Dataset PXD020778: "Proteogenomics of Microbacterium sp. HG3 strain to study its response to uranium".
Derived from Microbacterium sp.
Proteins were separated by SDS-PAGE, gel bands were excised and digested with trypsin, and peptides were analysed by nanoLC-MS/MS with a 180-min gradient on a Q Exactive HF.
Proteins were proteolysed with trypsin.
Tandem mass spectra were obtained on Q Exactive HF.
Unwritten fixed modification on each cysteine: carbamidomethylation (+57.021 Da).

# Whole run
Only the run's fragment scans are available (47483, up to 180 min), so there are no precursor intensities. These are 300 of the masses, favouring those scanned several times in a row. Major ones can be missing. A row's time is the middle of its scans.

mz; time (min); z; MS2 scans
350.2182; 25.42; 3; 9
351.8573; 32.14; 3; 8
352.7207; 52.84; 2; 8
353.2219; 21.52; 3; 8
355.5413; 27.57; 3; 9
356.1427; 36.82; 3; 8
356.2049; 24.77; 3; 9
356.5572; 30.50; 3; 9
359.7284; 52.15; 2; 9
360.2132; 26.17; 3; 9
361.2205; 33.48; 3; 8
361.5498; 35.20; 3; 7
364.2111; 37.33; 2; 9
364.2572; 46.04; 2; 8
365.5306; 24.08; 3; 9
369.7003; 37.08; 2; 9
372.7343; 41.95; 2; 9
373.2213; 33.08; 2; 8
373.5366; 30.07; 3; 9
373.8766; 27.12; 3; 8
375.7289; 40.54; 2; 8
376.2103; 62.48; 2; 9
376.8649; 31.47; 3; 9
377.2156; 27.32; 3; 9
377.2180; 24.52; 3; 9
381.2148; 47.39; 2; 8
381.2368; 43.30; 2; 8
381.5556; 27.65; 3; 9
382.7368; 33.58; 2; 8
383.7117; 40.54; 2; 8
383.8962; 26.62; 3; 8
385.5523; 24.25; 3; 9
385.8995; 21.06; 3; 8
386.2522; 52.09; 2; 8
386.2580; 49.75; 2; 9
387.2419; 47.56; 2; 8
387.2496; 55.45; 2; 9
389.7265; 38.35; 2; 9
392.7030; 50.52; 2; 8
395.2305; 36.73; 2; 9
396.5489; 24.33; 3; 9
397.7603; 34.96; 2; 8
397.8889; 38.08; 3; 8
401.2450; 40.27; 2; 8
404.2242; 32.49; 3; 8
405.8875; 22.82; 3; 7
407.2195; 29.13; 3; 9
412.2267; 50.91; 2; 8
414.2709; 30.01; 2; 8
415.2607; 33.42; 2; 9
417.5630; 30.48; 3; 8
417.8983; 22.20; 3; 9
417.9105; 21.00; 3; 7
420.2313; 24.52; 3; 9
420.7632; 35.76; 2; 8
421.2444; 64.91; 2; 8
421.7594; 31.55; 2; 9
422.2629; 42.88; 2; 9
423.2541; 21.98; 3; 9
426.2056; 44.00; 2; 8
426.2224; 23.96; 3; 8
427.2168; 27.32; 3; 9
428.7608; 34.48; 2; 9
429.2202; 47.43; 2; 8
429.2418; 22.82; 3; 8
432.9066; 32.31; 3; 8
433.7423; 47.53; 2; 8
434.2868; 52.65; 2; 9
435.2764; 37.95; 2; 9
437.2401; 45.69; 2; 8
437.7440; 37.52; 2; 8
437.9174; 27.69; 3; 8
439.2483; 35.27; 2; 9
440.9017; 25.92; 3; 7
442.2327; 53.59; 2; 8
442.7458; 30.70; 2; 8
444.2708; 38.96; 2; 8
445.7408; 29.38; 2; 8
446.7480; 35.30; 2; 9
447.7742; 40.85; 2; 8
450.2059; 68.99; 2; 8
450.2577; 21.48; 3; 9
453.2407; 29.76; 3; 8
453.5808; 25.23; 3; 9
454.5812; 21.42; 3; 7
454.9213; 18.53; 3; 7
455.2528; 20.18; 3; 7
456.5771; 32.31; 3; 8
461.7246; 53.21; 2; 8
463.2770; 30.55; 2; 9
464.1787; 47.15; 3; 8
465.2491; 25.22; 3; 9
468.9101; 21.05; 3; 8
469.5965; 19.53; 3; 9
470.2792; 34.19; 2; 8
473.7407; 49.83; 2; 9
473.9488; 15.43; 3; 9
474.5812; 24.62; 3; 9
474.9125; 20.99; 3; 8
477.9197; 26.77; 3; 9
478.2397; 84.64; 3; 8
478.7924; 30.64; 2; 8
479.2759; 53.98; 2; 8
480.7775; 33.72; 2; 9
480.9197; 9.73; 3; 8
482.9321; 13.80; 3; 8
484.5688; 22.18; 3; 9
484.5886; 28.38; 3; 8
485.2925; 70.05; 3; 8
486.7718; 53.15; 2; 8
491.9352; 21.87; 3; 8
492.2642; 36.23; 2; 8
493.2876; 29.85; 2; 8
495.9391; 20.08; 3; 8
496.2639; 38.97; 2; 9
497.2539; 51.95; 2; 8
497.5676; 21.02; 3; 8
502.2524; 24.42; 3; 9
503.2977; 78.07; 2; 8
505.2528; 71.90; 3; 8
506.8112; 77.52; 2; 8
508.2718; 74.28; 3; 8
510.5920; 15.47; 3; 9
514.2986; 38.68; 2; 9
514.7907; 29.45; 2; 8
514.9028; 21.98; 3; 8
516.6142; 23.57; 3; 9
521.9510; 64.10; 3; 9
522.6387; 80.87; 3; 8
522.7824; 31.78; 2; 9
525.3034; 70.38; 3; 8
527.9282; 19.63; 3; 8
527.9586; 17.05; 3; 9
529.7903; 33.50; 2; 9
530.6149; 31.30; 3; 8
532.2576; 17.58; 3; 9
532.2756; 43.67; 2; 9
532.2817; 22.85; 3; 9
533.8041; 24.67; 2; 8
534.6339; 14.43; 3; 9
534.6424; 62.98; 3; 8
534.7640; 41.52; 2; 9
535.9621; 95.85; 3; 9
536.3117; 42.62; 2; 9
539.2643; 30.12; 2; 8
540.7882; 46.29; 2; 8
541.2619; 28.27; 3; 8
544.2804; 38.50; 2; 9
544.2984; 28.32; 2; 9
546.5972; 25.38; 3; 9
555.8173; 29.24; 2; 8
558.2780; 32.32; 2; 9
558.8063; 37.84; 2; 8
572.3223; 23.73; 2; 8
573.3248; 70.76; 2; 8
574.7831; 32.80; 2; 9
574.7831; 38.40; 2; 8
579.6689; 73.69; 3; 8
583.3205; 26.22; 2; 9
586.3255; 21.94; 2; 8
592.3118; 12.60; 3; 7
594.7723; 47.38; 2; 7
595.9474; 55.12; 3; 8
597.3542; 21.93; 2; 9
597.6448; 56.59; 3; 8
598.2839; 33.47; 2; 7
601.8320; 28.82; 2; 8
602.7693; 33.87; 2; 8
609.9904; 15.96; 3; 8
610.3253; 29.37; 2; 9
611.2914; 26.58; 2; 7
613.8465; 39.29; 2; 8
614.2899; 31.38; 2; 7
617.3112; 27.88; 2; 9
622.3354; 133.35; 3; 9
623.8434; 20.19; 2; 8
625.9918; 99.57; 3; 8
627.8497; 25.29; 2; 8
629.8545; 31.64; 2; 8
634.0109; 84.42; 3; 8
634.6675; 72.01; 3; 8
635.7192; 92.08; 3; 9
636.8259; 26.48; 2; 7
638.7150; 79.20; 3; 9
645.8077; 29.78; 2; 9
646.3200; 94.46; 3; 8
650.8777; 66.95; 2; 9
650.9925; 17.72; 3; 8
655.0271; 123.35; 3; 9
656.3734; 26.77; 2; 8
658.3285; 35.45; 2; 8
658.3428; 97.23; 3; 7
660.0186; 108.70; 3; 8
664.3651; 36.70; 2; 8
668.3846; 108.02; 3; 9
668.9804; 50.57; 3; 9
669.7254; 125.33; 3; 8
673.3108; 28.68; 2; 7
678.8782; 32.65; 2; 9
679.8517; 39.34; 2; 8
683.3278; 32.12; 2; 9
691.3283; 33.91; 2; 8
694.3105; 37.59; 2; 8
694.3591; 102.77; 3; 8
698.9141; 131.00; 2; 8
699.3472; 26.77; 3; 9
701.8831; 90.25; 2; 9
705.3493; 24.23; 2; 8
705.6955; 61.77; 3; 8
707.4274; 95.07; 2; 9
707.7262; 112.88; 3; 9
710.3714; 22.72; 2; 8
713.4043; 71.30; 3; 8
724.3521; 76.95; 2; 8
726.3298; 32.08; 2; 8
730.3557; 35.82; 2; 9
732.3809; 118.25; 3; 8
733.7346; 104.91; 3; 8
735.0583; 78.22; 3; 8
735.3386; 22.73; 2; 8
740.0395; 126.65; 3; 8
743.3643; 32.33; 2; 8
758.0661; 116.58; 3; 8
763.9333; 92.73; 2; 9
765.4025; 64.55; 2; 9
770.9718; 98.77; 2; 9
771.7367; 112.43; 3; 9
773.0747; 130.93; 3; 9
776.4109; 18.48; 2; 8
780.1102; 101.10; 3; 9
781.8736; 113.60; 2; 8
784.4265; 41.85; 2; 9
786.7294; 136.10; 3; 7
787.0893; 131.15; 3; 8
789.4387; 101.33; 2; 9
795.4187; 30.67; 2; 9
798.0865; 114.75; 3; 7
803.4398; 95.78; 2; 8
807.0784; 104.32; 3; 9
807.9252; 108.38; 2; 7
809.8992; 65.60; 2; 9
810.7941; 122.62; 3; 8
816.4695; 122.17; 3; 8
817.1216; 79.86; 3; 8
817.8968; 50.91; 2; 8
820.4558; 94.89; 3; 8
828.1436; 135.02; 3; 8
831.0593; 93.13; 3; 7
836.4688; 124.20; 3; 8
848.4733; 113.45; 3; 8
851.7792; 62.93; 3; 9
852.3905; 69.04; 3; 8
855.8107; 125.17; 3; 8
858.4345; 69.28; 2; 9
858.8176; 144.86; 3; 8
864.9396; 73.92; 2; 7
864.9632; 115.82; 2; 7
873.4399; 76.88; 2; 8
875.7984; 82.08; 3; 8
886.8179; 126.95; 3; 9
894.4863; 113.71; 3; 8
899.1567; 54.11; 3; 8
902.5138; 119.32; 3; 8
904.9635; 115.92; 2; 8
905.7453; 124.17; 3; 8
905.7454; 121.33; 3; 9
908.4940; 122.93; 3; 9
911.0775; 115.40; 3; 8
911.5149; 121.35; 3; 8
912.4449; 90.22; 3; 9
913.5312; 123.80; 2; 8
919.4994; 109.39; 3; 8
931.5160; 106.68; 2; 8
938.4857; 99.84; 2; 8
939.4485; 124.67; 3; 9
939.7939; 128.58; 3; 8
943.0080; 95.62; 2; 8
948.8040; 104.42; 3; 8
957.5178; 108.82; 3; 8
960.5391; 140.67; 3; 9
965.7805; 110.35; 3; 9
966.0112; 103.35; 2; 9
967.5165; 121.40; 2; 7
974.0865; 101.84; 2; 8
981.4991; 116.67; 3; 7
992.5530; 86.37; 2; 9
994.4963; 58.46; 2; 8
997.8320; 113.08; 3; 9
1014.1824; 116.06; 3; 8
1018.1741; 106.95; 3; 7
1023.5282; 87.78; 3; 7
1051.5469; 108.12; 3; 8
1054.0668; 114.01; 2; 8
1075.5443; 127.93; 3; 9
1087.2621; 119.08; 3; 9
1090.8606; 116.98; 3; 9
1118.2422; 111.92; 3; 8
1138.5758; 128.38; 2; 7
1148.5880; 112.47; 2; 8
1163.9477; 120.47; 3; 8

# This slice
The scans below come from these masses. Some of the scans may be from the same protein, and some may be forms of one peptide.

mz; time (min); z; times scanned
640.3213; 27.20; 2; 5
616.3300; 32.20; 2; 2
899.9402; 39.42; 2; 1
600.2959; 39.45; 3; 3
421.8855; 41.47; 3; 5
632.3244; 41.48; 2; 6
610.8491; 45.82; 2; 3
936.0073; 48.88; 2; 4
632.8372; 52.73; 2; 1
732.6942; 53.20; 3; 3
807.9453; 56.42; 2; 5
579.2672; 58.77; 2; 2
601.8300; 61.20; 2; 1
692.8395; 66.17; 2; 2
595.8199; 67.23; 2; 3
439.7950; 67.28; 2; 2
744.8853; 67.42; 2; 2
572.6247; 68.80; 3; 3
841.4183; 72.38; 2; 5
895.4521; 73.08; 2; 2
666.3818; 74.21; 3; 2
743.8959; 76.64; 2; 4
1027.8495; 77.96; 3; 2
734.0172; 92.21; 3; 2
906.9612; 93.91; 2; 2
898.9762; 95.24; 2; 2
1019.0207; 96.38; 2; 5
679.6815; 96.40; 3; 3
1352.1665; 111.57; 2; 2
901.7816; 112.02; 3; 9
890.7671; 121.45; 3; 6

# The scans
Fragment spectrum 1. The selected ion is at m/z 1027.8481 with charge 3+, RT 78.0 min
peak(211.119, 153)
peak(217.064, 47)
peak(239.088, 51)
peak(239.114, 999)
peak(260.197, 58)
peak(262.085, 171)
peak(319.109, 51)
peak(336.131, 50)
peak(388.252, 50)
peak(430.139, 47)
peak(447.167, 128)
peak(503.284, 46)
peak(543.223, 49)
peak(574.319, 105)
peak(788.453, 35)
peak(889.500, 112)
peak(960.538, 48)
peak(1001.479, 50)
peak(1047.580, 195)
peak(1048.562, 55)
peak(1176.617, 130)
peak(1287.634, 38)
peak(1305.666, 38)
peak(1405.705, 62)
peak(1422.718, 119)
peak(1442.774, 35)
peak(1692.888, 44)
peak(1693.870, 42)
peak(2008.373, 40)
Call: M(ox)NGQILDGRPSISGSFTQESATTLADQLK
Posterior probability: 0.99
Alternative assignments: none found
Annotation:
1047.580: y(10)
262.085: b(2)
1176.617: y(11)
447.167: b(4)
889.500: y(8)
574.319: y(5)
1405.705: y(13)
260.197: y(2)
319.109: b(3)
388.252: y(3)
1001.479: b(9)
543.223: b(5)-NH3
960.538: y(9)
430.139: b(4)-NH3
503.284: y(4)
1287.634: y(12)-NH3
788.453: y(7)

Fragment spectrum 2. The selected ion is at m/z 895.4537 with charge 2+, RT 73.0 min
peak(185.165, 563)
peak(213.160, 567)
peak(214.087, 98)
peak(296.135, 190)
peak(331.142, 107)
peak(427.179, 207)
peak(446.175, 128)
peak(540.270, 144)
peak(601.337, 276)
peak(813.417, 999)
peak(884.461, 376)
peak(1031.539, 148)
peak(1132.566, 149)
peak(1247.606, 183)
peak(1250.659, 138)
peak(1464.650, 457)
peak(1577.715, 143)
Call: IVIGCDTFAPDINGAAR
Posterior probability: 0.99
Alternative assignments: none found
Annotation:
813.417: y(8)
213.160: b(2)
185.165: a(2)
1464.650: y(14)
884.461: y(9)
601.337: y(6)
1247.606: y(12)
1132.566: y(11)
1031.539: y(10)
1577.715: y(15)
331.142: IGC internal

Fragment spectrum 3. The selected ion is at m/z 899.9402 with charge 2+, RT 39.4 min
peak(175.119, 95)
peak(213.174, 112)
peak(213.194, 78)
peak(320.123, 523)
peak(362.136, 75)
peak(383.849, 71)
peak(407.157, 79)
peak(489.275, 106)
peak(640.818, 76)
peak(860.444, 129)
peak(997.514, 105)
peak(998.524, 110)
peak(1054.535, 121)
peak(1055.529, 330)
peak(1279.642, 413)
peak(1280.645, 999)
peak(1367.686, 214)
Call: FGDLSPQGHEEIAAATR
Posterior probability: 0.90
Alternative assignments: none found
Annotation:
320.123: b(3)
1279.642: y(12)
860.444: y(8)
1054.535: y(10)
998.524: y(9) 13C
489.275: y(5)
997.514: y(9)
175.119: y(1)

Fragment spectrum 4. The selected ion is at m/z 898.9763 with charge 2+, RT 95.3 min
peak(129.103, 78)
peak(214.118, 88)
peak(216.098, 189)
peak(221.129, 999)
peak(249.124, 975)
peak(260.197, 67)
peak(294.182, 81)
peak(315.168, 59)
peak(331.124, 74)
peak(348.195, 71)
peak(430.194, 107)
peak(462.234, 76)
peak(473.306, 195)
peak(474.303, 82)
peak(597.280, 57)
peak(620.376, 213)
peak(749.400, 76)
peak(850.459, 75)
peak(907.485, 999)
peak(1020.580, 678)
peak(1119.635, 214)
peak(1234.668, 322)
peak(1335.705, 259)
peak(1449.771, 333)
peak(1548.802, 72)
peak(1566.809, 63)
Call: TFVNTDVIGTEFGGVLK
Posterior probability: 0.99
Alternative assignments: none found
Protein: Glycerol-3-phosphate dehydrogenase [NAD(P)+] (gpsA, A0AAJ5SL08, Microbacterium maritypicum)
Annotation:
907.485: y(9)
221.129: a(2)
249.124: b(2)
1020.580: y(10)
1449.771: y(14)
1234.668: y(12)
1335.705: y(13)
1119.635: y(11)
620.376: y(6)
473.306: y(5)
216.098: NT internal
430.194: VNTD internal
214.118: VN internal
129.103: y(1)-H2O
462.234: b(4)
850.459: y(8)
331.124: NTD internal
1548.802: y(15)
348.195: b(3)
260.197: y(2)
315.168: VNT internal

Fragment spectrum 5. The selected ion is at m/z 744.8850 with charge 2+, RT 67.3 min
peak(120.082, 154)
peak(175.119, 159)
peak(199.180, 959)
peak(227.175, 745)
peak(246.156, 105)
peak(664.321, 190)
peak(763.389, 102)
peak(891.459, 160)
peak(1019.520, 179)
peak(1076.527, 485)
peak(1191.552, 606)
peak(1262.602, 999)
Call: ILADGGAQVTMWAR
Posterior probability: 0.99
Alternative assignments: none found
Protein: Glycerol-3-phosphate dehydrogenase [NAD(P)+] (gpsA, A0AAJ5SL08, Microbacterium maritypicum)
Annotation:
1262.602: y(12)
199.180: a(2)
227.175: b(2)
1191.552: y(11)
1076.527: y(10)
664.321: y(5)
1019.520: y(9)
891.459: y(7)
175.119: y(1)
246.156: y(2)
763.389: y(6)

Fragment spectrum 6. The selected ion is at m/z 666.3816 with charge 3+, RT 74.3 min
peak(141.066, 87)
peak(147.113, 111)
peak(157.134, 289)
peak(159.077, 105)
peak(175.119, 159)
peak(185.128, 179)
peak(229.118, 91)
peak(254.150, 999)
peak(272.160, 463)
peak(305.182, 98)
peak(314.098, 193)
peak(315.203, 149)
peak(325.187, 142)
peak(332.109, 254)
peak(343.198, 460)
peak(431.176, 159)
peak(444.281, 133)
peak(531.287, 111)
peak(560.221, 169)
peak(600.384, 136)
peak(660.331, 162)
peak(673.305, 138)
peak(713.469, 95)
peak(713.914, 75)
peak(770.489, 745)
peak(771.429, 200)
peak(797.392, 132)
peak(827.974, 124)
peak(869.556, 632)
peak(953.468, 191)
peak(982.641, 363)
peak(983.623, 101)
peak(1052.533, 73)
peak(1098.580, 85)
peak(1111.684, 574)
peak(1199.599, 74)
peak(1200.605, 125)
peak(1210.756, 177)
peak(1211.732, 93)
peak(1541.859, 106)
Call: GTLAIN(deam)SEVEIVGLRPTVK
Posterior probability: 0.99
Alternative assignments: none found
Protein: Elongation factor Tu (tuf, A0ACD4B3X4, Microbacterium maritypicum)
Annotation:
254.150: b(3)-H2O
770.489: y(7)
869.556: y(8)
1111.684: y(10)
272.160: b(3)
343.198: b(4)
982.641: y(9)
157.134: LA-CO internal
332.109: N(deam)SE internal
771.429: y(14)++
314.098: N(deam)SE-H2O internal
185.128: LA internal
1210.756: y(11)
431.176: N(deam)SEV internal
315.203: a(4)
325.187: b(4)-H2O
600.384: y(5)
444.281: y(4)
827.974: y(15)++
147.113: y(1)
1541.859: y(14)
159.077: b(2)
713.469: y(6)
229.118: IN(deam) internal
141.066: b(2)-H2O
713.914: y(13)++

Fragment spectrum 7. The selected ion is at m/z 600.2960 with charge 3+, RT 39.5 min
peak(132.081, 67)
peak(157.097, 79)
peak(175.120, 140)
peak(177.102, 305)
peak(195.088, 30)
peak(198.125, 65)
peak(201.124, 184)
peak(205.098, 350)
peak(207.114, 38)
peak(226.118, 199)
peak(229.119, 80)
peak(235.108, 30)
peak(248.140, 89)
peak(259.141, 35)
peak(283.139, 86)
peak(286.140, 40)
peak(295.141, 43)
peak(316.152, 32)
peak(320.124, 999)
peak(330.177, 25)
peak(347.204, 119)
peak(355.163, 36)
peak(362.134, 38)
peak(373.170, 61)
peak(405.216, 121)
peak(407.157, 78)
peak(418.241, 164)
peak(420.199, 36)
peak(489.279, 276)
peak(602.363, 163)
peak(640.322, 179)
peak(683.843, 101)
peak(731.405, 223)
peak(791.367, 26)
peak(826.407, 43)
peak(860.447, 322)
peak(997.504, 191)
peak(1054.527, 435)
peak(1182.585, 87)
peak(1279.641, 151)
Same neutral mass as scan 3, in a different charge state and at about the same time. Recurring here: that scan's b(3), y(1), y(5), y(8), y(9), y(10) and y(12).
Call: FGDLSPQGHEEIAAATR
Posterior probability: 0.99
Alternative assignments: none found
Annotation:
320.124: b(3)
1054.527: y(10)
205.098: b(2)
860.447: y(8)
177.102: a(2)
489.279: y(5)
731.405: y(7)
226.118: PQ internal
997.504: y(9)
201.124: LS internal
640.322: y(12)++
418.241: y(4)
602.363: y(6)
1279.641: y(12)
175.120: y(1)
347.204: y(3)
683.843: y(13)++
1182.585: y(11)
283.139: PQG internal
229.119: DL internal
198.125: PQ-CO internal
373.170: GDLS internal
826.407: y(16)++
286.140: GDL internal
420.199: PQGH internal
259.141: y(2)-NH3
316.152: DLS internal
195.088: GH internal
330.177: y(3)-NH3

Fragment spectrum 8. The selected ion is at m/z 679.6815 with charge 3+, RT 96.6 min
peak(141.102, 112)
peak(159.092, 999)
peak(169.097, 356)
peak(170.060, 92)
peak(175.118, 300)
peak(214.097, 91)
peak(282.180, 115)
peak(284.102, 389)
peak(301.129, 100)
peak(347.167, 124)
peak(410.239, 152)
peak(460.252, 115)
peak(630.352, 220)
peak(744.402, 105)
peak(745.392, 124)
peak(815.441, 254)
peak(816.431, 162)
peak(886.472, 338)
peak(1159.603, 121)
Call: WNPAIQPASWAANGLLGDR
Posterior probability: 0.99
Alternative assignments: none found
Annotation:
159.092: imm(W)
284.102: b(2)-NH3
169.097: PA internal
886.472: y(9)
175.118: y(1)
815.441: y(8)
630.352: y(6)
410.239: PAIQ internal
347.167: y(3)
282.180: PAI internal
460.252: y(4)
141.102: PA-CO internal
744.402: y(7)
301.129: b(2)

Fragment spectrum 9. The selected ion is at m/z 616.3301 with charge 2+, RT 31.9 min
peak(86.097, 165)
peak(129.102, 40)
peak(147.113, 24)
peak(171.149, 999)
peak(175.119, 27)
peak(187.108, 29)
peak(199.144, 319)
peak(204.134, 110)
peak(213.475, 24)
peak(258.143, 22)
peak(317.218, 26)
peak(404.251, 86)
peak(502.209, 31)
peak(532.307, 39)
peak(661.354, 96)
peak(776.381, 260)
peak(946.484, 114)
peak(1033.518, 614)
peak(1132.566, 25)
Call: VVSGIDEQSLGK
Posterior probability: 0.99
Alternative assignments: none found
Annotation:
171.149: a(2)
1033.518: y(10)
199.144: b(2)
776.381: y(7)
86.097: imm(L/I)
946.484: y(9)
204.134: y(2)
661.354: y(6)
404.251: y(4)
129.102: y(1)-H2O
532.307: y(5)
187.108: y(2)-NH3
317.218: y(3)
1132.566: y(11)
147.113: y(1)
258.143: SGI internal

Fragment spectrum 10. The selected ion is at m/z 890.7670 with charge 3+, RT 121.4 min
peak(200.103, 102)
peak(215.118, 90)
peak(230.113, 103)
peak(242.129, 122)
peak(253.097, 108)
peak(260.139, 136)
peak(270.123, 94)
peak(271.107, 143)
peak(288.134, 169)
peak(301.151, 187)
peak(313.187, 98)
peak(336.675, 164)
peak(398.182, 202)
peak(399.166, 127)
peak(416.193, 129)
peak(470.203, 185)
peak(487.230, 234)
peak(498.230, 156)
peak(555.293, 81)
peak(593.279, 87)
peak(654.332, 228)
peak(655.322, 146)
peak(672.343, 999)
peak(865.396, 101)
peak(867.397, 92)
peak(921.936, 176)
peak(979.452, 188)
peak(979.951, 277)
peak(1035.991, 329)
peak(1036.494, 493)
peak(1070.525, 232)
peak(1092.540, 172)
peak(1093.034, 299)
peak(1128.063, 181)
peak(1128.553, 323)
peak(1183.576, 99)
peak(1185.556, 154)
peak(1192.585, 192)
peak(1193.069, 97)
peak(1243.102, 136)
Call: WTQAILDLMQAVDDSVPDPERDR
Posterior probability: 0.90
Alternative assignments: none found
Protein: Elongation factor Tu (tuf, A0ACD4B3X4, Microbacterium maritypicum)
Annotation:
672.343: y(5)
1036.494: y(18)++ 13C
1035.991: y(18)++
1093.034: y(19)++ 13C
979.951: y(17)++ 13C
487.230: b(4)
1070.525: y(9)
654.332: y(5)-H2O
398.182: b(3)-H2O
979.452: y(17)++
301.151: TQA internal
470.203: b(4)-NH3
1128.063: y(20)++
921.936: y(16)++
1092.540: y(19)++
288.134: b(2)
336.675: y(5)++
498.230: DPER internal
1185.556: y(10)
655.322: y(5)-NH3
260.139: a(2)
416.193: b(3)
399.166: b(3)-NH3
230.113: TQ internal
200.103: QA internal
865.396: y(15)++
1183.576: b(10)-NH3
313.187: QAI internal
270.123: b(2)-H2O
867.397: y(7)-NH3
593.279: y(10)++

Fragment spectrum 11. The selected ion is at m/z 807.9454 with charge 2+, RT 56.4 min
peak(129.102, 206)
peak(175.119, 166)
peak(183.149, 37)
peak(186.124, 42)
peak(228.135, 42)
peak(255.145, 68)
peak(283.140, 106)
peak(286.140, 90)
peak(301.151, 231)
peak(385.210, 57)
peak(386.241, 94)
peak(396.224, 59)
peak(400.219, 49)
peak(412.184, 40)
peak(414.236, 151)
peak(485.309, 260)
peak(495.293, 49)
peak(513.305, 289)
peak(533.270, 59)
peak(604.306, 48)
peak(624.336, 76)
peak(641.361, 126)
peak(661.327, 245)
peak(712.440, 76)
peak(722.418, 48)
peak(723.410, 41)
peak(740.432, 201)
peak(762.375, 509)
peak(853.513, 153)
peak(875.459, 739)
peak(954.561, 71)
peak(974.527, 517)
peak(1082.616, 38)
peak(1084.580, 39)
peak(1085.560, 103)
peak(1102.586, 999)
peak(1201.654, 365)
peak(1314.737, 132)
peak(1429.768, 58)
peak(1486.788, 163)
Call: KGDLVQVITGATQER
Posterior probability: 0.99
Alternative assignments: none found
Protein: 50S ribosomal protein L24 (rplX, A0ACD4B493, Microbacterium maritypicum)
Annotation:
1102.586: y(10)
875.459: y(8)
974.527: y(9)
762.375: y(7)
1201.654: y(11)
513.305: b(5)
485.309: a(5)
661.327: y(6)
301.151: b(3)
740.432: b(7)
175.119: y(1)
1486.788: y(14)
853.513: b(8)
414.236: b(4)
1314.737: y(12)
641.361: b(6)
283.140: b(3)-H2O
1085.560: y(10)-NH3
386.241: a(4)
286.140: GDL internal
624.336: b(6)-NH3
712.440: a(7)
954.561: b(9)
396.224: b(4)-H2O
533.270: y(4)
1429.768: y(13)
385.210: GDLV internal
495.293: b(5)-H2O
604.306: y(5)
722.418: b(7)-H2O
228.135: VQ internal
186.124: b(2)
723.410: b(7)-NH3
1084.580: y(10)-H2O
1082.616: b(11)

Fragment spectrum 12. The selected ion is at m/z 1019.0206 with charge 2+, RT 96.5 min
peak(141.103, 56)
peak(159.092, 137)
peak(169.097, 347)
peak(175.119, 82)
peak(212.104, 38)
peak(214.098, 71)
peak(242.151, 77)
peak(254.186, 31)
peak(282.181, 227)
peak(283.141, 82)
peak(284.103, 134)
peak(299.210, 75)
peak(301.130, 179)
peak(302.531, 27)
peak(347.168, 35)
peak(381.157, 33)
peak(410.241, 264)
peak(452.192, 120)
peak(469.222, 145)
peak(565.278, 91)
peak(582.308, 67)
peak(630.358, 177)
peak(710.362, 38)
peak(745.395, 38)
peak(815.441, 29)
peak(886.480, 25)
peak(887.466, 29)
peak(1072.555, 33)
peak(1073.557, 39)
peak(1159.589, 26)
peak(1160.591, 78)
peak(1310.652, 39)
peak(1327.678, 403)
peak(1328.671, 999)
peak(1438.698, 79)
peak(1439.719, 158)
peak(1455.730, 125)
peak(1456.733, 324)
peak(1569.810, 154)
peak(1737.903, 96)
The same neutral mass as scan 8, at another charge and at about the same time. The peaks in common include that scan's b(2), y(1), y(3), y(6), y(8) and y(9).
Call: WNPAIQPASWAANGLLGDR
Posterior probability: 0.99
Alternative assignments: none found
Annotation:
1327.678: y(13)
410.241: PAIQ internal
282.181: PAI internal
301.130: b(2)
630.358: y(6)
469.222: b(4)
159.092: imm(W)
284.103: b(2)-NH3
1455.730: y(14)
452.192: b(4)-NH3
565.278: b(5)-NH3
283.141: NPA internal
175.119: y(1)
1438.698: y(14)-NH3
582.308: b(5)
1073.557: y(10) 13C
1310.652: y(13)-NH3
710.362: b(6)
347.168: y(3)
1072.555: y(10)
381.157: b(3)-NH3
815.441: y(8)
1159.589: y(11)
886.480: y(9)

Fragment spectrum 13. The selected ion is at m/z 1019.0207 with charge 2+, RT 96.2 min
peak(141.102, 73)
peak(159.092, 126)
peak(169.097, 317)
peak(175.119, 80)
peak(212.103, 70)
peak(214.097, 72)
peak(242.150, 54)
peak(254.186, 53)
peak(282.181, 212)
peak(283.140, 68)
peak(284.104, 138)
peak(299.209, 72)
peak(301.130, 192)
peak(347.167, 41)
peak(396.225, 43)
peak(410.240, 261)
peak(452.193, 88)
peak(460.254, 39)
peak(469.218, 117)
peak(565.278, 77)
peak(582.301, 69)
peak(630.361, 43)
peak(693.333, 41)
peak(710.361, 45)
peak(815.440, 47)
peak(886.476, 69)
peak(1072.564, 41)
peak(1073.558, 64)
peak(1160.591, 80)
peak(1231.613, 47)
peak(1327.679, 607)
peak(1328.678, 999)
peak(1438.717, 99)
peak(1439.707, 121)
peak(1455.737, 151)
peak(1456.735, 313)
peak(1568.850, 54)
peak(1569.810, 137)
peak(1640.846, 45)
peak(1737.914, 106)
The same precursor as scan 12 and at about the same time. Recurring here: that scan's y(1), y(3), y(6), y(8), y(9), y(10), y(13) and y(14).
Call: WNPAIQPASWAANGLLGDR
Posterior probability: 0.99
Alternative assignments: none found
Annotation:
1327.679: y(13)
410.240: PAIQ internal
282.181: PAI internal
301.130: b(2)
1455.737: y(14)
284.104: b(2)-NH3
159.092: imm(W)
469.218: b(4)
1438.717: y(14)-NH3
452.193: b(4)-NH3
175.119: y(1)
565.278: b(5)-NH3
886.476: y(9)
582.301: b(5)
283.140: NPA internal
815.440: y(8)
710.361: b(6)
630.361: y(6)
396.225: NPAI internal
347.167: y(3)
693.333: b(6)-NH3
1072.564: y(10)
460.254: y(4)

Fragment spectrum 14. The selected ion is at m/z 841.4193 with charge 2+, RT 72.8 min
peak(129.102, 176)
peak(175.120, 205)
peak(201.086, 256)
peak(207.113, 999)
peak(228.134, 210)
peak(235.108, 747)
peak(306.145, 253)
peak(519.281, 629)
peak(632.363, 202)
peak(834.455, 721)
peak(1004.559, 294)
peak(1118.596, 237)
Call: SFAEENGLTTIGDLSK
Posterior probability: 0.90
Alternative assignments: none found
Annotation:
207.113: a(2)
235.108: b(2)
834.455: y(8)
519.281: y(5)
1004.559: y(10)
201.086: AE internal
306.145: b(3)
1118.596: y(11)
632.363: y(6)
129.102: y(1)-H2O

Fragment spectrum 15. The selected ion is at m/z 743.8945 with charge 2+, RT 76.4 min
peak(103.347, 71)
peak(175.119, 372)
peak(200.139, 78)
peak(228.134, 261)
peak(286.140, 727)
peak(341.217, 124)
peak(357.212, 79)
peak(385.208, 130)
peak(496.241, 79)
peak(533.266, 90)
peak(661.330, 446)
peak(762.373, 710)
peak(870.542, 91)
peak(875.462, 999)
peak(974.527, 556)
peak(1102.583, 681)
Against scan 11, the neutral mass is about 128.10 Da lighter. Shared peaks include that scan's y(1), y(4), y(6), y(7), y(8), y(9) and y(10). Shifted by that mass: scan 11's b(4) to 286.140 (b(3) here), b(5) to 385.208 (b(4) here).
Call: GDLVQVITGATQER
Posterior probability: 0.99
Alternative assignments: none found
Protein: 50S ribosomal protein L24 (rplX, A0ACD4B493, Microbacterium maritypicum)
Annotation:
875.462: y(8)
286.140: b(3)
762.373: y(7)
1102.583: y(10)
974.527: y(9)
661.330: y(6)
175.119: y(1)
228.134: VQ internal
385.208: b(4)
341.217: LVQ internal
533.266: y(4)
357.212: a(4)
496.241: b(5)-NH3
200.139: VQ-CO internal

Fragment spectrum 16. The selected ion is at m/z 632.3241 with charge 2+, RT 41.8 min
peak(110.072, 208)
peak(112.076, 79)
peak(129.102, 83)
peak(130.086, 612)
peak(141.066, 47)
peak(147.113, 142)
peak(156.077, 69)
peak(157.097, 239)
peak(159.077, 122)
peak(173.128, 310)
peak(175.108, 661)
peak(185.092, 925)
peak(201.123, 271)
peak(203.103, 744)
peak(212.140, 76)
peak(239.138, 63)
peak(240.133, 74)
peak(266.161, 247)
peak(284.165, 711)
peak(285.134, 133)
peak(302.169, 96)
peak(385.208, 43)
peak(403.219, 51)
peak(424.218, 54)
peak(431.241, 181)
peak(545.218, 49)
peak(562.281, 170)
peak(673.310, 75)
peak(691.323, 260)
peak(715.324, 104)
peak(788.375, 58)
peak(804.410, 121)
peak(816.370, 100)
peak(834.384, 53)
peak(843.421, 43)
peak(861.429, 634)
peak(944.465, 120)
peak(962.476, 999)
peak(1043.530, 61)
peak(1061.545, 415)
Call: TTVTGIEMFHK
Posterior probability: 0.99
Alternative assignments: none found
Protein: Elongation factor Tu (tuf, A0ACD4B3X4, Microbacterium maritypicum)
Annotation:
962.476: y(8)
185.092: b(2)-H2O
203.103: b(2)
175.108: a(2)
861.429: y(7)
130.086: y(1)-NH3
1061.545: y(9)
173.128: TV-CO internal
201.123: TV internal
691.323: y(5)
266.161: y(2)-H2O
110.072: imm(H)
431.241: y(3)
562.281: y(4)
147.113: y(1)
285.134: FH internal
159.077: TG internal
804.410: y(6)
944.465: y(8)-H2O
302.169: b(3)
129.102: y(1)-H2O
673.310: y(5)-H2O
1043.530: y(9)-H2O
403.219: b(4)
545.218: EMFH internal
141.066: TG-H2O internal
843.421: y(7)-H2O
385.208: b(4)-H2O

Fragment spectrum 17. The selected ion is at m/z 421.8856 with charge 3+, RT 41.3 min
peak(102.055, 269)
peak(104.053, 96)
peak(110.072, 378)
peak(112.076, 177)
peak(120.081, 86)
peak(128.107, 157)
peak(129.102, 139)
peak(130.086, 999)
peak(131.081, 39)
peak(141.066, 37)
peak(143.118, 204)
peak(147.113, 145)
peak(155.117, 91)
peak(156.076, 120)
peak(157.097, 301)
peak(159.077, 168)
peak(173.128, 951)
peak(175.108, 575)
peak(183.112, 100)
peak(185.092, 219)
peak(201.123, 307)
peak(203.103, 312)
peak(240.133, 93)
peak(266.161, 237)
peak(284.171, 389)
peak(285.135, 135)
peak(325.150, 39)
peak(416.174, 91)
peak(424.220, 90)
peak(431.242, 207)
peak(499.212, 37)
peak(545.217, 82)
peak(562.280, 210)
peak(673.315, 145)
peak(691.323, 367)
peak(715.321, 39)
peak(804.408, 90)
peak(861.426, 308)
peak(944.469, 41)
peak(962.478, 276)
Same neutral mass as scan 16, in a different charge state and at about the same time. Recurring here: scan 16's b(2), y(1), y(3), y(4), y(5), y(6), y(7) and y(8).
Call: TTVTGIEMFHK
Posterior probability: 0.99
Alternative assignments: none found
Protein: Elongation factor Tu (tuf, A0ACD4B3X4, Microbacterium maritypicum)
Annotation:
130.086: y(1)-NH3
173.128: TV-CO internal
175.108: a(2)
284.171: y(2)
110.072: imm(H)
691.323: y(5)
203.103: b(2)
861.426: y(7)
201.123: TV internal
962.478: y(8)
102.055: imm(E)
266.161: y(2)-H2O
185.092: b(2)-H2O
562.280: y(4)
431.242: y(3)
159.077: TG internal
147.113: y(1)
673.315: y(5)-H2O
129.102: y(1)-H2O
285.135: FH internal
183.112: TV-H2O internal
104.053: imm(M)
416.174: MFH internal
804.408: y(6)
120.081: imm(F)
545.217: EMFH internal
944.469: y(8)-H2O
131.081: TG-CO internal
141.066: TG-H2O internal

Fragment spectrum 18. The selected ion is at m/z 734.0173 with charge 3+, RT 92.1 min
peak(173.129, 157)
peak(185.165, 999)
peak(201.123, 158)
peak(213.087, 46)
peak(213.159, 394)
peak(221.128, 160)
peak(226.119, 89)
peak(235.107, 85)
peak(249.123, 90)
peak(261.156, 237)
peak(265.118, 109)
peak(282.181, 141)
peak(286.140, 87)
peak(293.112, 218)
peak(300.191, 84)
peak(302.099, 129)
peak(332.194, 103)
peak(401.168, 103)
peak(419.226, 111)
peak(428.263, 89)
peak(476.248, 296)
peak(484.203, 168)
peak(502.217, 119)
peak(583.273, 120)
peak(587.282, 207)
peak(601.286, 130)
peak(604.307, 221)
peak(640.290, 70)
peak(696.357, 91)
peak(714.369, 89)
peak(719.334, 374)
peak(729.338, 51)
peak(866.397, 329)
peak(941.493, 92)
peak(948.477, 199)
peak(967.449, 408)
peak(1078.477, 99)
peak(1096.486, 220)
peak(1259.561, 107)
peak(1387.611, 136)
Call: VISLDDAVGAYETFDQGSANK
Posterior probability: 0.99
Alternative assignments: none found
Annotation:
185.165: a(2)
967.449: y(9)
213.159: b(2)
719.334: y(7)
866.397: y(8)
476.248: y(5)
261.156: y(2)
604.307: y(6)
1096.486: y(10)
293.112: YE internal
587.282: y(6)-NH3
221.128: TF-CO internal
201.123: IS internal
173.129: IS-CO internal
282.181: b(3)-H2O
1387.611: y(13)
302.099: DDA internal
419.226: y(4)
265.118: YE-CO internal
1259.561: y(11)
332.194: y(3)
401.168: DDAV internal
1078.477: y(10)-H2O
941.493: b(10)
696.357: b(7)-H2O
249.123: TF internal
714.369: b(7)
286.140: DAV internal
235.107: AY internal
300.191: b(3)

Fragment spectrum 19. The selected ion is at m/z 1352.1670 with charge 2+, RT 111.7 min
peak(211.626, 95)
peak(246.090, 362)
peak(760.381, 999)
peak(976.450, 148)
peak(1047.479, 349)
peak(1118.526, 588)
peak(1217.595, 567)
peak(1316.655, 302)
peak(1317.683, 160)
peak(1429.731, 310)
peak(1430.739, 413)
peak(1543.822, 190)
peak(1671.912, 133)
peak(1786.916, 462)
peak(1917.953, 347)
Call: NMITGAAQMDGAILVVAATDGPMAQTR
Posterior probability: 0.90
Alternative assignments: none found
Protein: Elongation factor Tu (tuf, A0ACD4B3X4, Microbacterium maritypicum)
Annotation:
760.381: y(7)
1118.526: y(11)
1217.595: y(12)
1430.739: y(14) 13C
246.090: b(2)
1047.479: y(10)
1429.731: y(14)
1316.655: y(13)
976.450: y(9)

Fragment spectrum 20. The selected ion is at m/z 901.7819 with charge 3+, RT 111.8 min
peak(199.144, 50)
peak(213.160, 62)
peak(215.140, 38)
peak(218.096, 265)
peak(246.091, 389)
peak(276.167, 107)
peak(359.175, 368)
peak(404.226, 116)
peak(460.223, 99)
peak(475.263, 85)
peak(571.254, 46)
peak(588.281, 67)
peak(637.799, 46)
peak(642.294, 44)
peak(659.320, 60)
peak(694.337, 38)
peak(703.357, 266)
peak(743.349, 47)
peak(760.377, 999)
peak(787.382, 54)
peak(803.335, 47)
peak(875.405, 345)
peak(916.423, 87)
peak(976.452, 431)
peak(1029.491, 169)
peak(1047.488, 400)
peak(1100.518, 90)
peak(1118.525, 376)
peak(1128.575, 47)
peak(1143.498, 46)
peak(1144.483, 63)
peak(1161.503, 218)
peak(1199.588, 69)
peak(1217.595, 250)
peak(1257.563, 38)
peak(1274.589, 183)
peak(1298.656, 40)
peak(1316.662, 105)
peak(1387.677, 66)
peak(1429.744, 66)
The same neutral mass as scan 19, in a different charge state and at about the same time. Shared peaks include scan 19's b(2), y(7), y(9), y(10), y(11), y(12), y(13) and y(14).
Call: NMITGAAQMDGAILVVAATDGPMAQTR
Posterior probability: 0.99
Alternative assignments: none found
Protein: Elongation factor Tu (tuf, A0ACD4B3X4, Microbacterium maritypicum)
Annotation:
760.377: y(7)
976.452: y(9)
1047.488: y(10)
246.091: b(2)
1118.525: y(11)
359.175: b(3)
875.405: y(8)
703.357: y(6)
218.096: a(2)
1217.595: y(12)
1161.503: b(12)
1274.589: b(13)
404.226: y(3)
276.167: y(2)
1316.662: y(13)
460.223: b(4)
1100.518: y(11)-H2O
475.263: y(4)
1199.588: y(12)-H2O
588.281: b(6)
1387.677: b(14)
1429.744: y(14)
1144.483: b(12)-NH3
213.160: LV internal
659.320: b(7)
787.382: b(8)
199.144: VV internal
743.349: y(7)-NH3
571.254: b(6)-NH3
1143.498: b(12)-H2O
642.294: b(7)-NH3
1298.656: y(13)-H2O
1257.563: b(13)-NH3
215.140: IT internal

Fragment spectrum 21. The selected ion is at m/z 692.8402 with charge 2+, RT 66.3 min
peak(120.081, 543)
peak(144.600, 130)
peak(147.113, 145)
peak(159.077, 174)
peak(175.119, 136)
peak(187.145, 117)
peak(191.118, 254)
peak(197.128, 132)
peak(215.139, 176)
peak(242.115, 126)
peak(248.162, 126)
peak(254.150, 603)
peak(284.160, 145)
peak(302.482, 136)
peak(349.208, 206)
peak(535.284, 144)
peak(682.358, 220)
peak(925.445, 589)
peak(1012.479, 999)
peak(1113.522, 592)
Call: ASLTSGADFWTTK
Posterior probability: 0.99
Alternative assignments: none found
Protein: Glycoside hydrolase family 3 C-terminal domain-containing protein (NMQ05_02975, A0ACD4B7R6, Microbacterium maritypicum)
Annotation:
1012.479: y(9)
254.150: b(3)-H2O
1113.522: y(10)
925.445: y(8)
120.081: imm(F)
682.358: y(5)
349.208: y(3)
215.139: LT internal
159.077: b(2)
147.113: y(1)
535.284: y(4)
197.128: LT-H2O internal
248.162: y(2)
187.145: LT-CO internal

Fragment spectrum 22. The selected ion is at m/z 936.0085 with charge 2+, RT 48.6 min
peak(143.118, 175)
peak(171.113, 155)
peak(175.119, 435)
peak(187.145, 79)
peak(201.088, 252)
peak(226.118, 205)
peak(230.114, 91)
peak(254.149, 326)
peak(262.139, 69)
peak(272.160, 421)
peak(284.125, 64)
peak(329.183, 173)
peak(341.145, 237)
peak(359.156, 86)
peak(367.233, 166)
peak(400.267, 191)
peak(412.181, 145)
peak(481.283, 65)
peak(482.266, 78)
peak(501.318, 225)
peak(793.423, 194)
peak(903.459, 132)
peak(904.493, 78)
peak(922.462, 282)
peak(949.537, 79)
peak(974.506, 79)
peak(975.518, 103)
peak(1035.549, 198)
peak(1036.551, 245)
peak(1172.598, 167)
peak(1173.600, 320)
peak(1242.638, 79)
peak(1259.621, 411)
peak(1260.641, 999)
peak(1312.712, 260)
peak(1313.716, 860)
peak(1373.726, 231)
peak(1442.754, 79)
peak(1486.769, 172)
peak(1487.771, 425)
Call: GITINISHIEYETPKR
Posterior probability: 0.99
Alternative assignments: none found
Protein: Elongation factor Tu (tuf, A0ACD4B3X4, Microbacterium maritypicum)
Annotation:
175.119: y(1)
272.160: b(3)
1259.621: y(10)
254.149: b(3)-H2O
922.462: y(7)
1036.551: y(8) 13C
501.318: y(4)
1035.549: y(8)
793.423: y(6)
400.267: y(3)
143.118: a(2)
329.183: TIN internal
1486.769: y(12)
1172.598: y(9)
367.233: b(4)-H2O
171.113: b(2)
949.537: b(9)
482.266: b(5)-NH3
481.283: b(5)-H2O

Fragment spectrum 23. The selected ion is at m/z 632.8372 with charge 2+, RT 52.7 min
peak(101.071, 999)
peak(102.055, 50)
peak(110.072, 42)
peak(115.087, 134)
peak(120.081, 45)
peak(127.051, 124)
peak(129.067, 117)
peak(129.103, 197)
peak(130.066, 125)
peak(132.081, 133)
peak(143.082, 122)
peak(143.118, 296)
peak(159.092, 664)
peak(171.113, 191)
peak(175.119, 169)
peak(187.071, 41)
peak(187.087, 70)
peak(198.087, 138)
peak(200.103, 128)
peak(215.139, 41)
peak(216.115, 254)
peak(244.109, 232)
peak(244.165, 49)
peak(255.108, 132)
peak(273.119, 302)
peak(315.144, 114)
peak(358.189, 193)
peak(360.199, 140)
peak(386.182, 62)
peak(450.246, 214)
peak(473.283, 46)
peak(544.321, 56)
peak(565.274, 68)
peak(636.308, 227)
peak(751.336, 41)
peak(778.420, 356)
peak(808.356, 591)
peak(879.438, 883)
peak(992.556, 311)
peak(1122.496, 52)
Call: GSQITFSALGQR
Posterior probability: 0.99
Alternative assignments: none found
Annotation:
101.071: imm(Q)
778.420: y(7)
992.556: y(9)
273.119: b(3)
175.119: y(1)
360.199: y(3)
255.108: b(3)-H2O
127.051: b(2)-H2O
544.321: y(5)
473.283: y(4)
120.081: imm(F)
Likely also present: AAGWAGDADAFGR (2+), giving b(2) 143.082, b(3) 200.103, b(4) 386.182, y(4) 450.246, y(5) 565.274, y(6) 636.308, y(7) 751.336, y(8) 808.356, y(11) 1122.496

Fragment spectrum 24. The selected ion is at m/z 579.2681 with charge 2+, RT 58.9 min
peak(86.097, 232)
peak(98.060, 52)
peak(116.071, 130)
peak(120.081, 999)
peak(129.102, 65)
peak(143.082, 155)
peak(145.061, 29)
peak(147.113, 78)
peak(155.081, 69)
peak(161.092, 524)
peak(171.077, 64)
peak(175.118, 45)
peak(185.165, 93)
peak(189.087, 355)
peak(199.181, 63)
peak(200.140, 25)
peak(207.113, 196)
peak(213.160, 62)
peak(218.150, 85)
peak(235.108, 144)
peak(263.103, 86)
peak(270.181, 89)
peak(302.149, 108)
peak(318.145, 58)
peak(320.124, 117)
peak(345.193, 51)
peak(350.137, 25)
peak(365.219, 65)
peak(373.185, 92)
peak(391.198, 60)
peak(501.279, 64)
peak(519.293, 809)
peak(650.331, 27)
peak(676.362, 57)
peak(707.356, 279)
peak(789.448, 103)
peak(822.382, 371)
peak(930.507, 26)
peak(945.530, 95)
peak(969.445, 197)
Call: TSFDGMPGFAK
Posterior probability: 0.99
Alternative assignments: none found
Protein: Exodeoxyribonuclease III (PWF71_15720, A0AAJ5VAL3, Microbacterium maritypicum)
Annotation:
120.081: imm(F)
519.293: y(5)
161.092: a(2)
822.382: y(8)
189.087: b(2)
707.356: y(7)
969.445: y(9)
207.113: SF-CO internal
235.108: SF internal
320.124: FDG internal
302.149: PGF internal
373.185: PGFA internal
263.103: FD internal
218.150: y(2)
147.113: y(1)
155.081: PG internal
129.102: y(1)-H2O
365.219: y(3)
171.077: b(2)-H2O
318.145: b(3)-H2O
650.331: y(6)
200.140: y(2)-H2O
350.137: SFD internal

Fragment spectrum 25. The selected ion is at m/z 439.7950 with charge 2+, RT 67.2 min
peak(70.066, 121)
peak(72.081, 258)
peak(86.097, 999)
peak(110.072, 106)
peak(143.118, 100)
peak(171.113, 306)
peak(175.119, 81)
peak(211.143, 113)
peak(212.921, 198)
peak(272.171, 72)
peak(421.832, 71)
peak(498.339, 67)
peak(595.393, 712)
Call: VAIPLLPR
Posterior probability: 0.85
Alternative assignments: none found
Annotation:
86.097: imm(L/I)
595.393: y(5)
171.113: b(2)
72.081: imm(V)
70.066: imm(P)
211.143: IP internal
143.118: a(2)
175.119: y(1)
272.171: y(2)
498.339: y(4)

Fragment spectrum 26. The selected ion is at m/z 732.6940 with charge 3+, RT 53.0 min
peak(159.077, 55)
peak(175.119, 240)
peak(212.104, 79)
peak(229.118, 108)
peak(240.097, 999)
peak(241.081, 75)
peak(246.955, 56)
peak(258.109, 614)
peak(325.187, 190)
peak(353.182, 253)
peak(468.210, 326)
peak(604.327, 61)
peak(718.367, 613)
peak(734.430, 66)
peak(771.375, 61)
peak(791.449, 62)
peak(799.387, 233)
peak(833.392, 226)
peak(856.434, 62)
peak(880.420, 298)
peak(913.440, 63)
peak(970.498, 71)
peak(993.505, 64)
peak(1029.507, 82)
Call: EQIDIGPEREPVDGGPAFNR
Posterior probability: 0.90
Alternative assignments: none found
Annotation:
240.097: b(2)-H2O
258.109: b(2)
718.367: y(7)
468.210: b(4)-H2O
353.182: b(3)-H2O
175.119: y(1)
799.387: y(15)++
833.392: y(8)
229.118: ID internal
1029.507: y(10)
212.104: GGP internal
241.081: b(2)-NH3
913.440: y(17)++
604.327: y(5)

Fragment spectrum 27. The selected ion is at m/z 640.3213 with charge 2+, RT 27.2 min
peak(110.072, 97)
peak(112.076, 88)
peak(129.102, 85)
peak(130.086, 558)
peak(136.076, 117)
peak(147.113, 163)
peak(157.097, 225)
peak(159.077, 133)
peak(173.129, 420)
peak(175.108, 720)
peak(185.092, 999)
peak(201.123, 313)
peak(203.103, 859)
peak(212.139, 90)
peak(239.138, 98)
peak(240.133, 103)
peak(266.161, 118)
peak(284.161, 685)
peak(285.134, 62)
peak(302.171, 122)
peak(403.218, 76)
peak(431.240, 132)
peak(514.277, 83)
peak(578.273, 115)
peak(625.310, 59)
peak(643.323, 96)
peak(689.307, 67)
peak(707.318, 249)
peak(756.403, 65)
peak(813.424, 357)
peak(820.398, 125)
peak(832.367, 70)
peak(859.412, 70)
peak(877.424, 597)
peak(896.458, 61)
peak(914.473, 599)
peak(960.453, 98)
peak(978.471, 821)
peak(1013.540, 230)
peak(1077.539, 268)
Relative to scan 17, the neutral mass is about 15.99 Da heavier. Recurring here: that scan's b(2), y(1) and y(3). Moved by the same mass: scan 17's y(4) to 578.273, y(5) to 707.318, y(6) to 820.398, y(7) to 877.424, y(8) to 978.471.
Call: TTVTGIEM(ox)FHK
Posterior probability: 0.99
Alternative assignments: none found
Protein: Elongation factor Tu (tuf, A0ACD4B3X4, Microbacterium maritypicum)
Annotation:
185.092: b(2)-H2O
203.103: b(2)
978.471: y(8)
175.108: a(2)
284.161: b(3)-H2O
914.473: y(8)-CH4SO
877.424: y(7)
130.086: y(1)-NH3
173.129: TV-CO internal
813.424: y(7)-CH4SO
201.123: TV internal
1077.539: y(9)
707.318: y(5)
1013.540: y(9)-CH4SO
147.113: y(1)
159.077: TG internal
431.240: y(3)
820.398: y(6)
302.171: b(3)
266.161: y(2)-H2O
578.273: y(4)
960.453: y(8)-H2O
110.072: imm(H)
643.323: y(5)-CH4SO
129.102: y(1)-H2O
514.277: y(4)-CH4SO
403.218: b(4)
859.412: y(7)-H2O
689.307: y(5)-H2O
756.403: y(6)-CH4SO
285.134: FH internal

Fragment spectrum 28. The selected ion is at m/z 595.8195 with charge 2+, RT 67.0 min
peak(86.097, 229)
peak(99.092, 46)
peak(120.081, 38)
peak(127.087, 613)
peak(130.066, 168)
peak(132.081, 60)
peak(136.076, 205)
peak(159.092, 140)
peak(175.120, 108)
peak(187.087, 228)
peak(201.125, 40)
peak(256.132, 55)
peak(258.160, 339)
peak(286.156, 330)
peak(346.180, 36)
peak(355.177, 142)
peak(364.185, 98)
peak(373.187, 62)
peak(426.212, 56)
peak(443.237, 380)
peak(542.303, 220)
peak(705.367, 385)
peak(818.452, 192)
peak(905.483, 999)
Call: VWSLYVPNGR
Posterior probability: 0.99
Alternative assignments: none found
Protein: Exodeoxyribonuclease III (PWF71_15720, A0AAJ5VAL3, Microbacterium maritypicum)
Annotation:
905.483: y(8)
705.367: y(6)
443.237: y(4)
258.160: a(2)
286.156: b(2)
86.097: imm(L/I)
542.303: y(5)
136.076: imm(Y)
818.452: y(7)
355.177: b(3)-H2O
159.092: imm(W)
175.120: y(1)
364.185: SLY internal
373.187: b(3)
426.212: y(4)-NH3
201.125: SL internal
346.180: y(3)

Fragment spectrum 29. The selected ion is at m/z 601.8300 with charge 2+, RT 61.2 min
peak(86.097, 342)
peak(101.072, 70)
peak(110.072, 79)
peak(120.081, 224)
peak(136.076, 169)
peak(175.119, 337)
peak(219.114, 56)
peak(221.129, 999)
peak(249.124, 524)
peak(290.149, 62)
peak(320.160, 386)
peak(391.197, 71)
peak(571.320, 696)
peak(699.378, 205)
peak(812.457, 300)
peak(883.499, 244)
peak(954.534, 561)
Call: TFAALQPLADR
Posterior probability: 0.99
Alternative assignments: none found
Protein: Uncharacterized protein (PWF71_04930, A0AAJ5VD53, Microbacterium maritypicum)
Annotation:
221.129: a(2)
571.320: y(5)
954.534: y(9)
249.124: b(2)
320.160: b(3)
86.097: imm(L/I)
175.119: y(1)
812.457: y(7)
883.499: y(8)
120.081: imm(F)
699.378: y(6)
391.197: b(4)
101.072: imm(Q)
290.149: y(2)
219.114: FA internal

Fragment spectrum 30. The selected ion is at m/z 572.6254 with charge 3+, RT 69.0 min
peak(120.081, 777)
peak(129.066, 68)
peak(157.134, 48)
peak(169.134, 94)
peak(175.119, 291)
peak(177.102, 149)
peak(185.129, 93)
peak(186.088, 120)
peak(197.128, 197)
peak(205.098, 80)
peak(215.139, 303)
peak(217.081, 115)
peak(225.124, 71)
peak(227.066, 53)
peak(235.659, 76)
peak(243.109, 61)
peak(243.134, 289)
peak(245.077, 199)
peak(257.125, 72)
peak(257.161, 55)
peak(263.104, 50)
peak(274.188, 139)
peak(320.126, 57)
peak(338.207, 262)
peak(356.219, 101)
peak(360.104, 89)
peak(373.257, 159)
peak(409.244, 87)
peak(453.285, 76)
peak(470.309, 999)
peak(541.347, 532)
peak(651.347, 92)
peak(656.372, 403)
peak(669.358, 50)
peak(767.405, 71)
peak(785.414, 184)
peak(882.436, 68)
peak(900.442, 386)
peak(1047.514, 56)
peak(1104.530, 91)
Call: ELLAGQGFDEDAPVVR
Posterior probability: 0.99
Alternative assignments: none found
Protein: Elongation factor Tu (tuf, A0ACD4B3X4, Microbacterium maritypicum)
Annotation:
470.309: y(4)
120.081: imm(F)
541.347: y(5)
656.372: y(6)
900.442: y(8)
215.139: a(2)
175.119: y(1)
243.134: b(2)
338.207: b(3)-H2O
245.077: DE internal
197.128: PV internal
785.414: y(7)
373.257: y(3)
177.102: GF-CO internal
274.188: y(2)
186.088: GQ internal
217.081: DE-CO internal
356.219: b(3)
169.134: PV-CO internal
185.129: LA internal
651.347: b(7)-H2O
1104.530: y(10)
360.104: DED internal
409.244: b(4)-H2O
205.098: GF internal
235.659: y(4)++
453.285: y(4)-NH3
257.125: AGQ internal
767.405: y(7)-H2O
225.124: b(2)-H2O
129.066: AG internal
882.436: y(8)-H2O
243.109: GQG internal
320.126: GFD internal
1047.514: y(9)
257.161: y(2)-NH3
227.066: DE-H2O internal
263.104: FD internal
669.358: b(7)
157.134: LA-CO internal

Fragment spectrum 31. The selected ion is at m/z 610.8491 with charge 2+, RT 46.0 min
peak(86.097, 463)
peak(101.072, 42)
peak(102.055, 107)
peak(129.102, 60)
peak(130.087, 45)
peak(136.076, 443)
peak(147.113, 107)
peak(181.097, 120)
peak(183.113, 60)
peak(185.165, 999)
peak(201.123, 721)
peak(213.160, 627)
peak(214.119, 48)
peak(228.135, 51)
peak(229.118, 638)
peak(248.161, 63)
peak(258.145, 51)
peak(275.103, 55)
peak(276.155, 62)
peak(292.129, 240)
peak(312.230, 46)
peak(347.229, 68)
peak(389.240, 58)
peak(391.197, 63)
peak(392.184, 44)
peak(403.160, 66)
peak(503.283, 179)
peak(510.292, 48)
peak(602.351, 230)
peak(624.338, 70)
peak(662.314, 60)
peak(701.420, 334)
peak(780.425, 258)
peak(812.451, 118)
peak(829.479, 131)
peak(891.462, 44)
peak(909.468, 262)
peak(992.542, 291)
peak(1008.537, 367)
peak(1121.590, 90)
Call: VIVEGVNYVTK
Posterior probability: 0.99
Alternative assignments: none found
Protein: 50S ribosomal protein L24 (rplX, A0ACD4B493, Microbacterium maritypicum)
Annotation:
185.165: a(2)
201.123: VT internal
213.160: b(2)
86.097: imm(L/I)
136.076: imm(Y)
1008.537: y(9)
909.468: y(8)
780.425: y(7)
147.113: y(1)
102.055: imm(E)
624.338: y(5)
347.229: y(3)
248.161: y(2)
129.102: y(1)-H2O
183.113: VT-H2O internal
214.119: VN internal
510.292: y(4)
312.230: b(3)
130.087: y(1)-NH3
891.462: y(8)-H2O
Likely also present: VEYQVVNLEK (2+), giving b(2) 229.118, y(2) 276.155, y(3) 389.240, b(3) 392.184, y(4) 503.283, y(5) 602.351, y(6) 701.420, y(7) 829.479, y(8) 992.542, y(9) 1121.590

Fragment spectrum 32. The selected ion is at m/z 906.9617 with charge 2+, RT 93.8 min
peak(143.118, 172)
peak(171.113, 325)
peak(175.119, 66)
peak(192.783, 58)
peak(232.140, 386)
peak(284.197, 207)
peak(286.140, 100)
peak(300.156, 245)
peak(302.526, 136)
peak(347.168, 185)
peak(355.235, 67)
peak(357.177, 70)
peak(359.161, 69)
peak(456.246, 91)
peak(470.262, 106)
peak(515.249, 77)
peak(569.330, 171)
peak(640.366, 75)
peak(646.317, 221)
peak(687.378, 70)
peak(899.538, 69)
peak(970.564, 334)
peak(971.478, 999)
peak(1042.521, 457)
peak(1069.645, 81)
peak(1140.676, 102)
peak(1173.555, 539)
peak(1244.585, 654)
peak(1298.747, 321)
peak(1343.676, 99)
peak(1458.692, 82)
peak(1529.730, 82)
Call: AVIADVAMAPIDLADDGR
Posterior probability: 0.99
Alternative assignments: none found
Annotation:
971.478: y(9)
1244.585: y(12)
1173.555: y(11)
1042.521: y(10)
232.140: y(2)
171.113: b(2)
300.156: IAD internal
646.317: y(6)
284.197: b(3)
347.168: y(3)
143.118: a(2)
569.330: b(6)
470.262: b(5)
286.140: ADV internal
1343.676: y(13)
1458.692: y(14)
1529.730: y(15)
640.366: b(7)
357.177: ADVA internal
355.235: b(4)
175.119: y(1)

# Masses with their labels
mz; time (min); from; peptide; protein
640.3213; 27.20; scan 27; TTVTGIEM(ox)FHK; tuf
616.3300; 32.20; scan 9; VVSGIDEQSLGK; -
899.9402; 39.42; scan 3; FGDLSPQGHEEIAAATR; -
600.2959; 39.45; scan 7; FGDLSPQGHEEIAAATR; -
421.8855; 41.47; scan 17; TTVTGIEMFHK; tuf
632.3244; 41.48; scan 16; TTVTGIEMFHK; tuf
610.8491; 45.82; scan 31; VIVEGVNYVTK; rplX
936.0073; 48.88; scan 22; GITINISHIEYETPKR; tuf
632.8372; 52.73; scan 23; GSQITFSALGQR; -
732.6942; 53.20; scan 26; EQIDIGPEREPVDGGPAFNR; -
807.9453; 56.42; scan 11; KGDLVQVITGATQER; rplX
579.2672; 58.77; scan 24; TSFDGMPGFAK; Exodeoxyribonuclease III (A0AAJ5VAL3)
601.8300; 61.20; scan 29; TFAALQPLADR; Uncharacterized protein (A0AAJ5VD53)
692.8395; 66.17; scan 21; ASLTSGADFWTTK; Glycoside hydrolase family 3 C-terminal domain-containing protein (A0ACD4B7R6)
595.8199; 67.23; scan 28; VWSLYVPNGR; Exodeoxyribonuclease III (A0AAJ5VAL3)
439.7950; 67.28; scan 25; VAIPLLPR; -
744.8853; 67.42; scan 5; ILADGGAQVTMWAR; gpsA
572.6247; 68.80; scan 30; ELLAGQGFDEDAPVVR; tuf
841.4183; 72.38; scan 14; SFAEENGLTTIGDLSK; -
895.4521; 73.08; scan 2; IVIGCDTFAPDINGAAR; -
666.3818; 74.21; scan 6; GTLAIN(deam)SEVEIVGLRPTVK; tuf
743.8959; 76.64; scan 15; GDLVQVITGATQER; rplX
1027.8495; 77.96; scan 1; M(ox)NGQILDGRPSISGSFTQESATTLADQLK; -
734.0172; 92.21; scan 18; VISLDDAVGAYETFDQGSANK; -
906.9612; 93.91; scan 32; AVIADVAMAPIDLADDGR; -
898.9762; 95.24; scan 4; TFVNTDVIGTEFGGVLK; gpsA
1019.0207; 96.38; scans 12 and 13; WNPAIQPASWAANGLLGDR; -
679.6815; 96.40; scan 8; WNPAIQPASWAANGLLGDR; -
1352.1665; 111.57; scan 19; NMITGAAQMDGAILVVAATDGPMAQTR; tuf
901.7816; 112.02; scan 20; NMITGAAQMDGAILVVAATDGPMAQTR; tuf
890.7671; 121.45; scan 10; WTQAILDLMQAVDDSVPDPERDR; tuf

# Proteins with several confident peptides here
- Scans 4 and 5: 2 peptides of Glycerol-3-phosphate dehydrogenase [NAD(P)+] (gpsA, A0AAJ5SL08, Microbacterium maritypicum). These scans cover residues 28-41 and 185-201 of its 377 residues.
- Scans 6, 10, 16, 17, 19, 20, 22, 27 and 30: 6 peptides of Elongation factor Tu (tuf, A0ACD4B3X4, Microbacterium maritypicum). These scans cover residues 63-78, 94-120, 159-174, 187-209 and 237-266 of its 396 residues.
- Scans 11, 15 and 31: 3 peptides of 50S ribosomal protein L24 (rplX, A0ACD4B493, Microbacterium maritypicum). These scans cover residues 6-20 and 40-50 of its 119 residues.
- Scans 24 and 28: 2 peptides of Exodeoxyribonuclease III (PWF71_15720, A0AAJ5VAL3, Microbacterium maritypicum). These scans cover residues 78-88 and 111-120 of its 281 residues.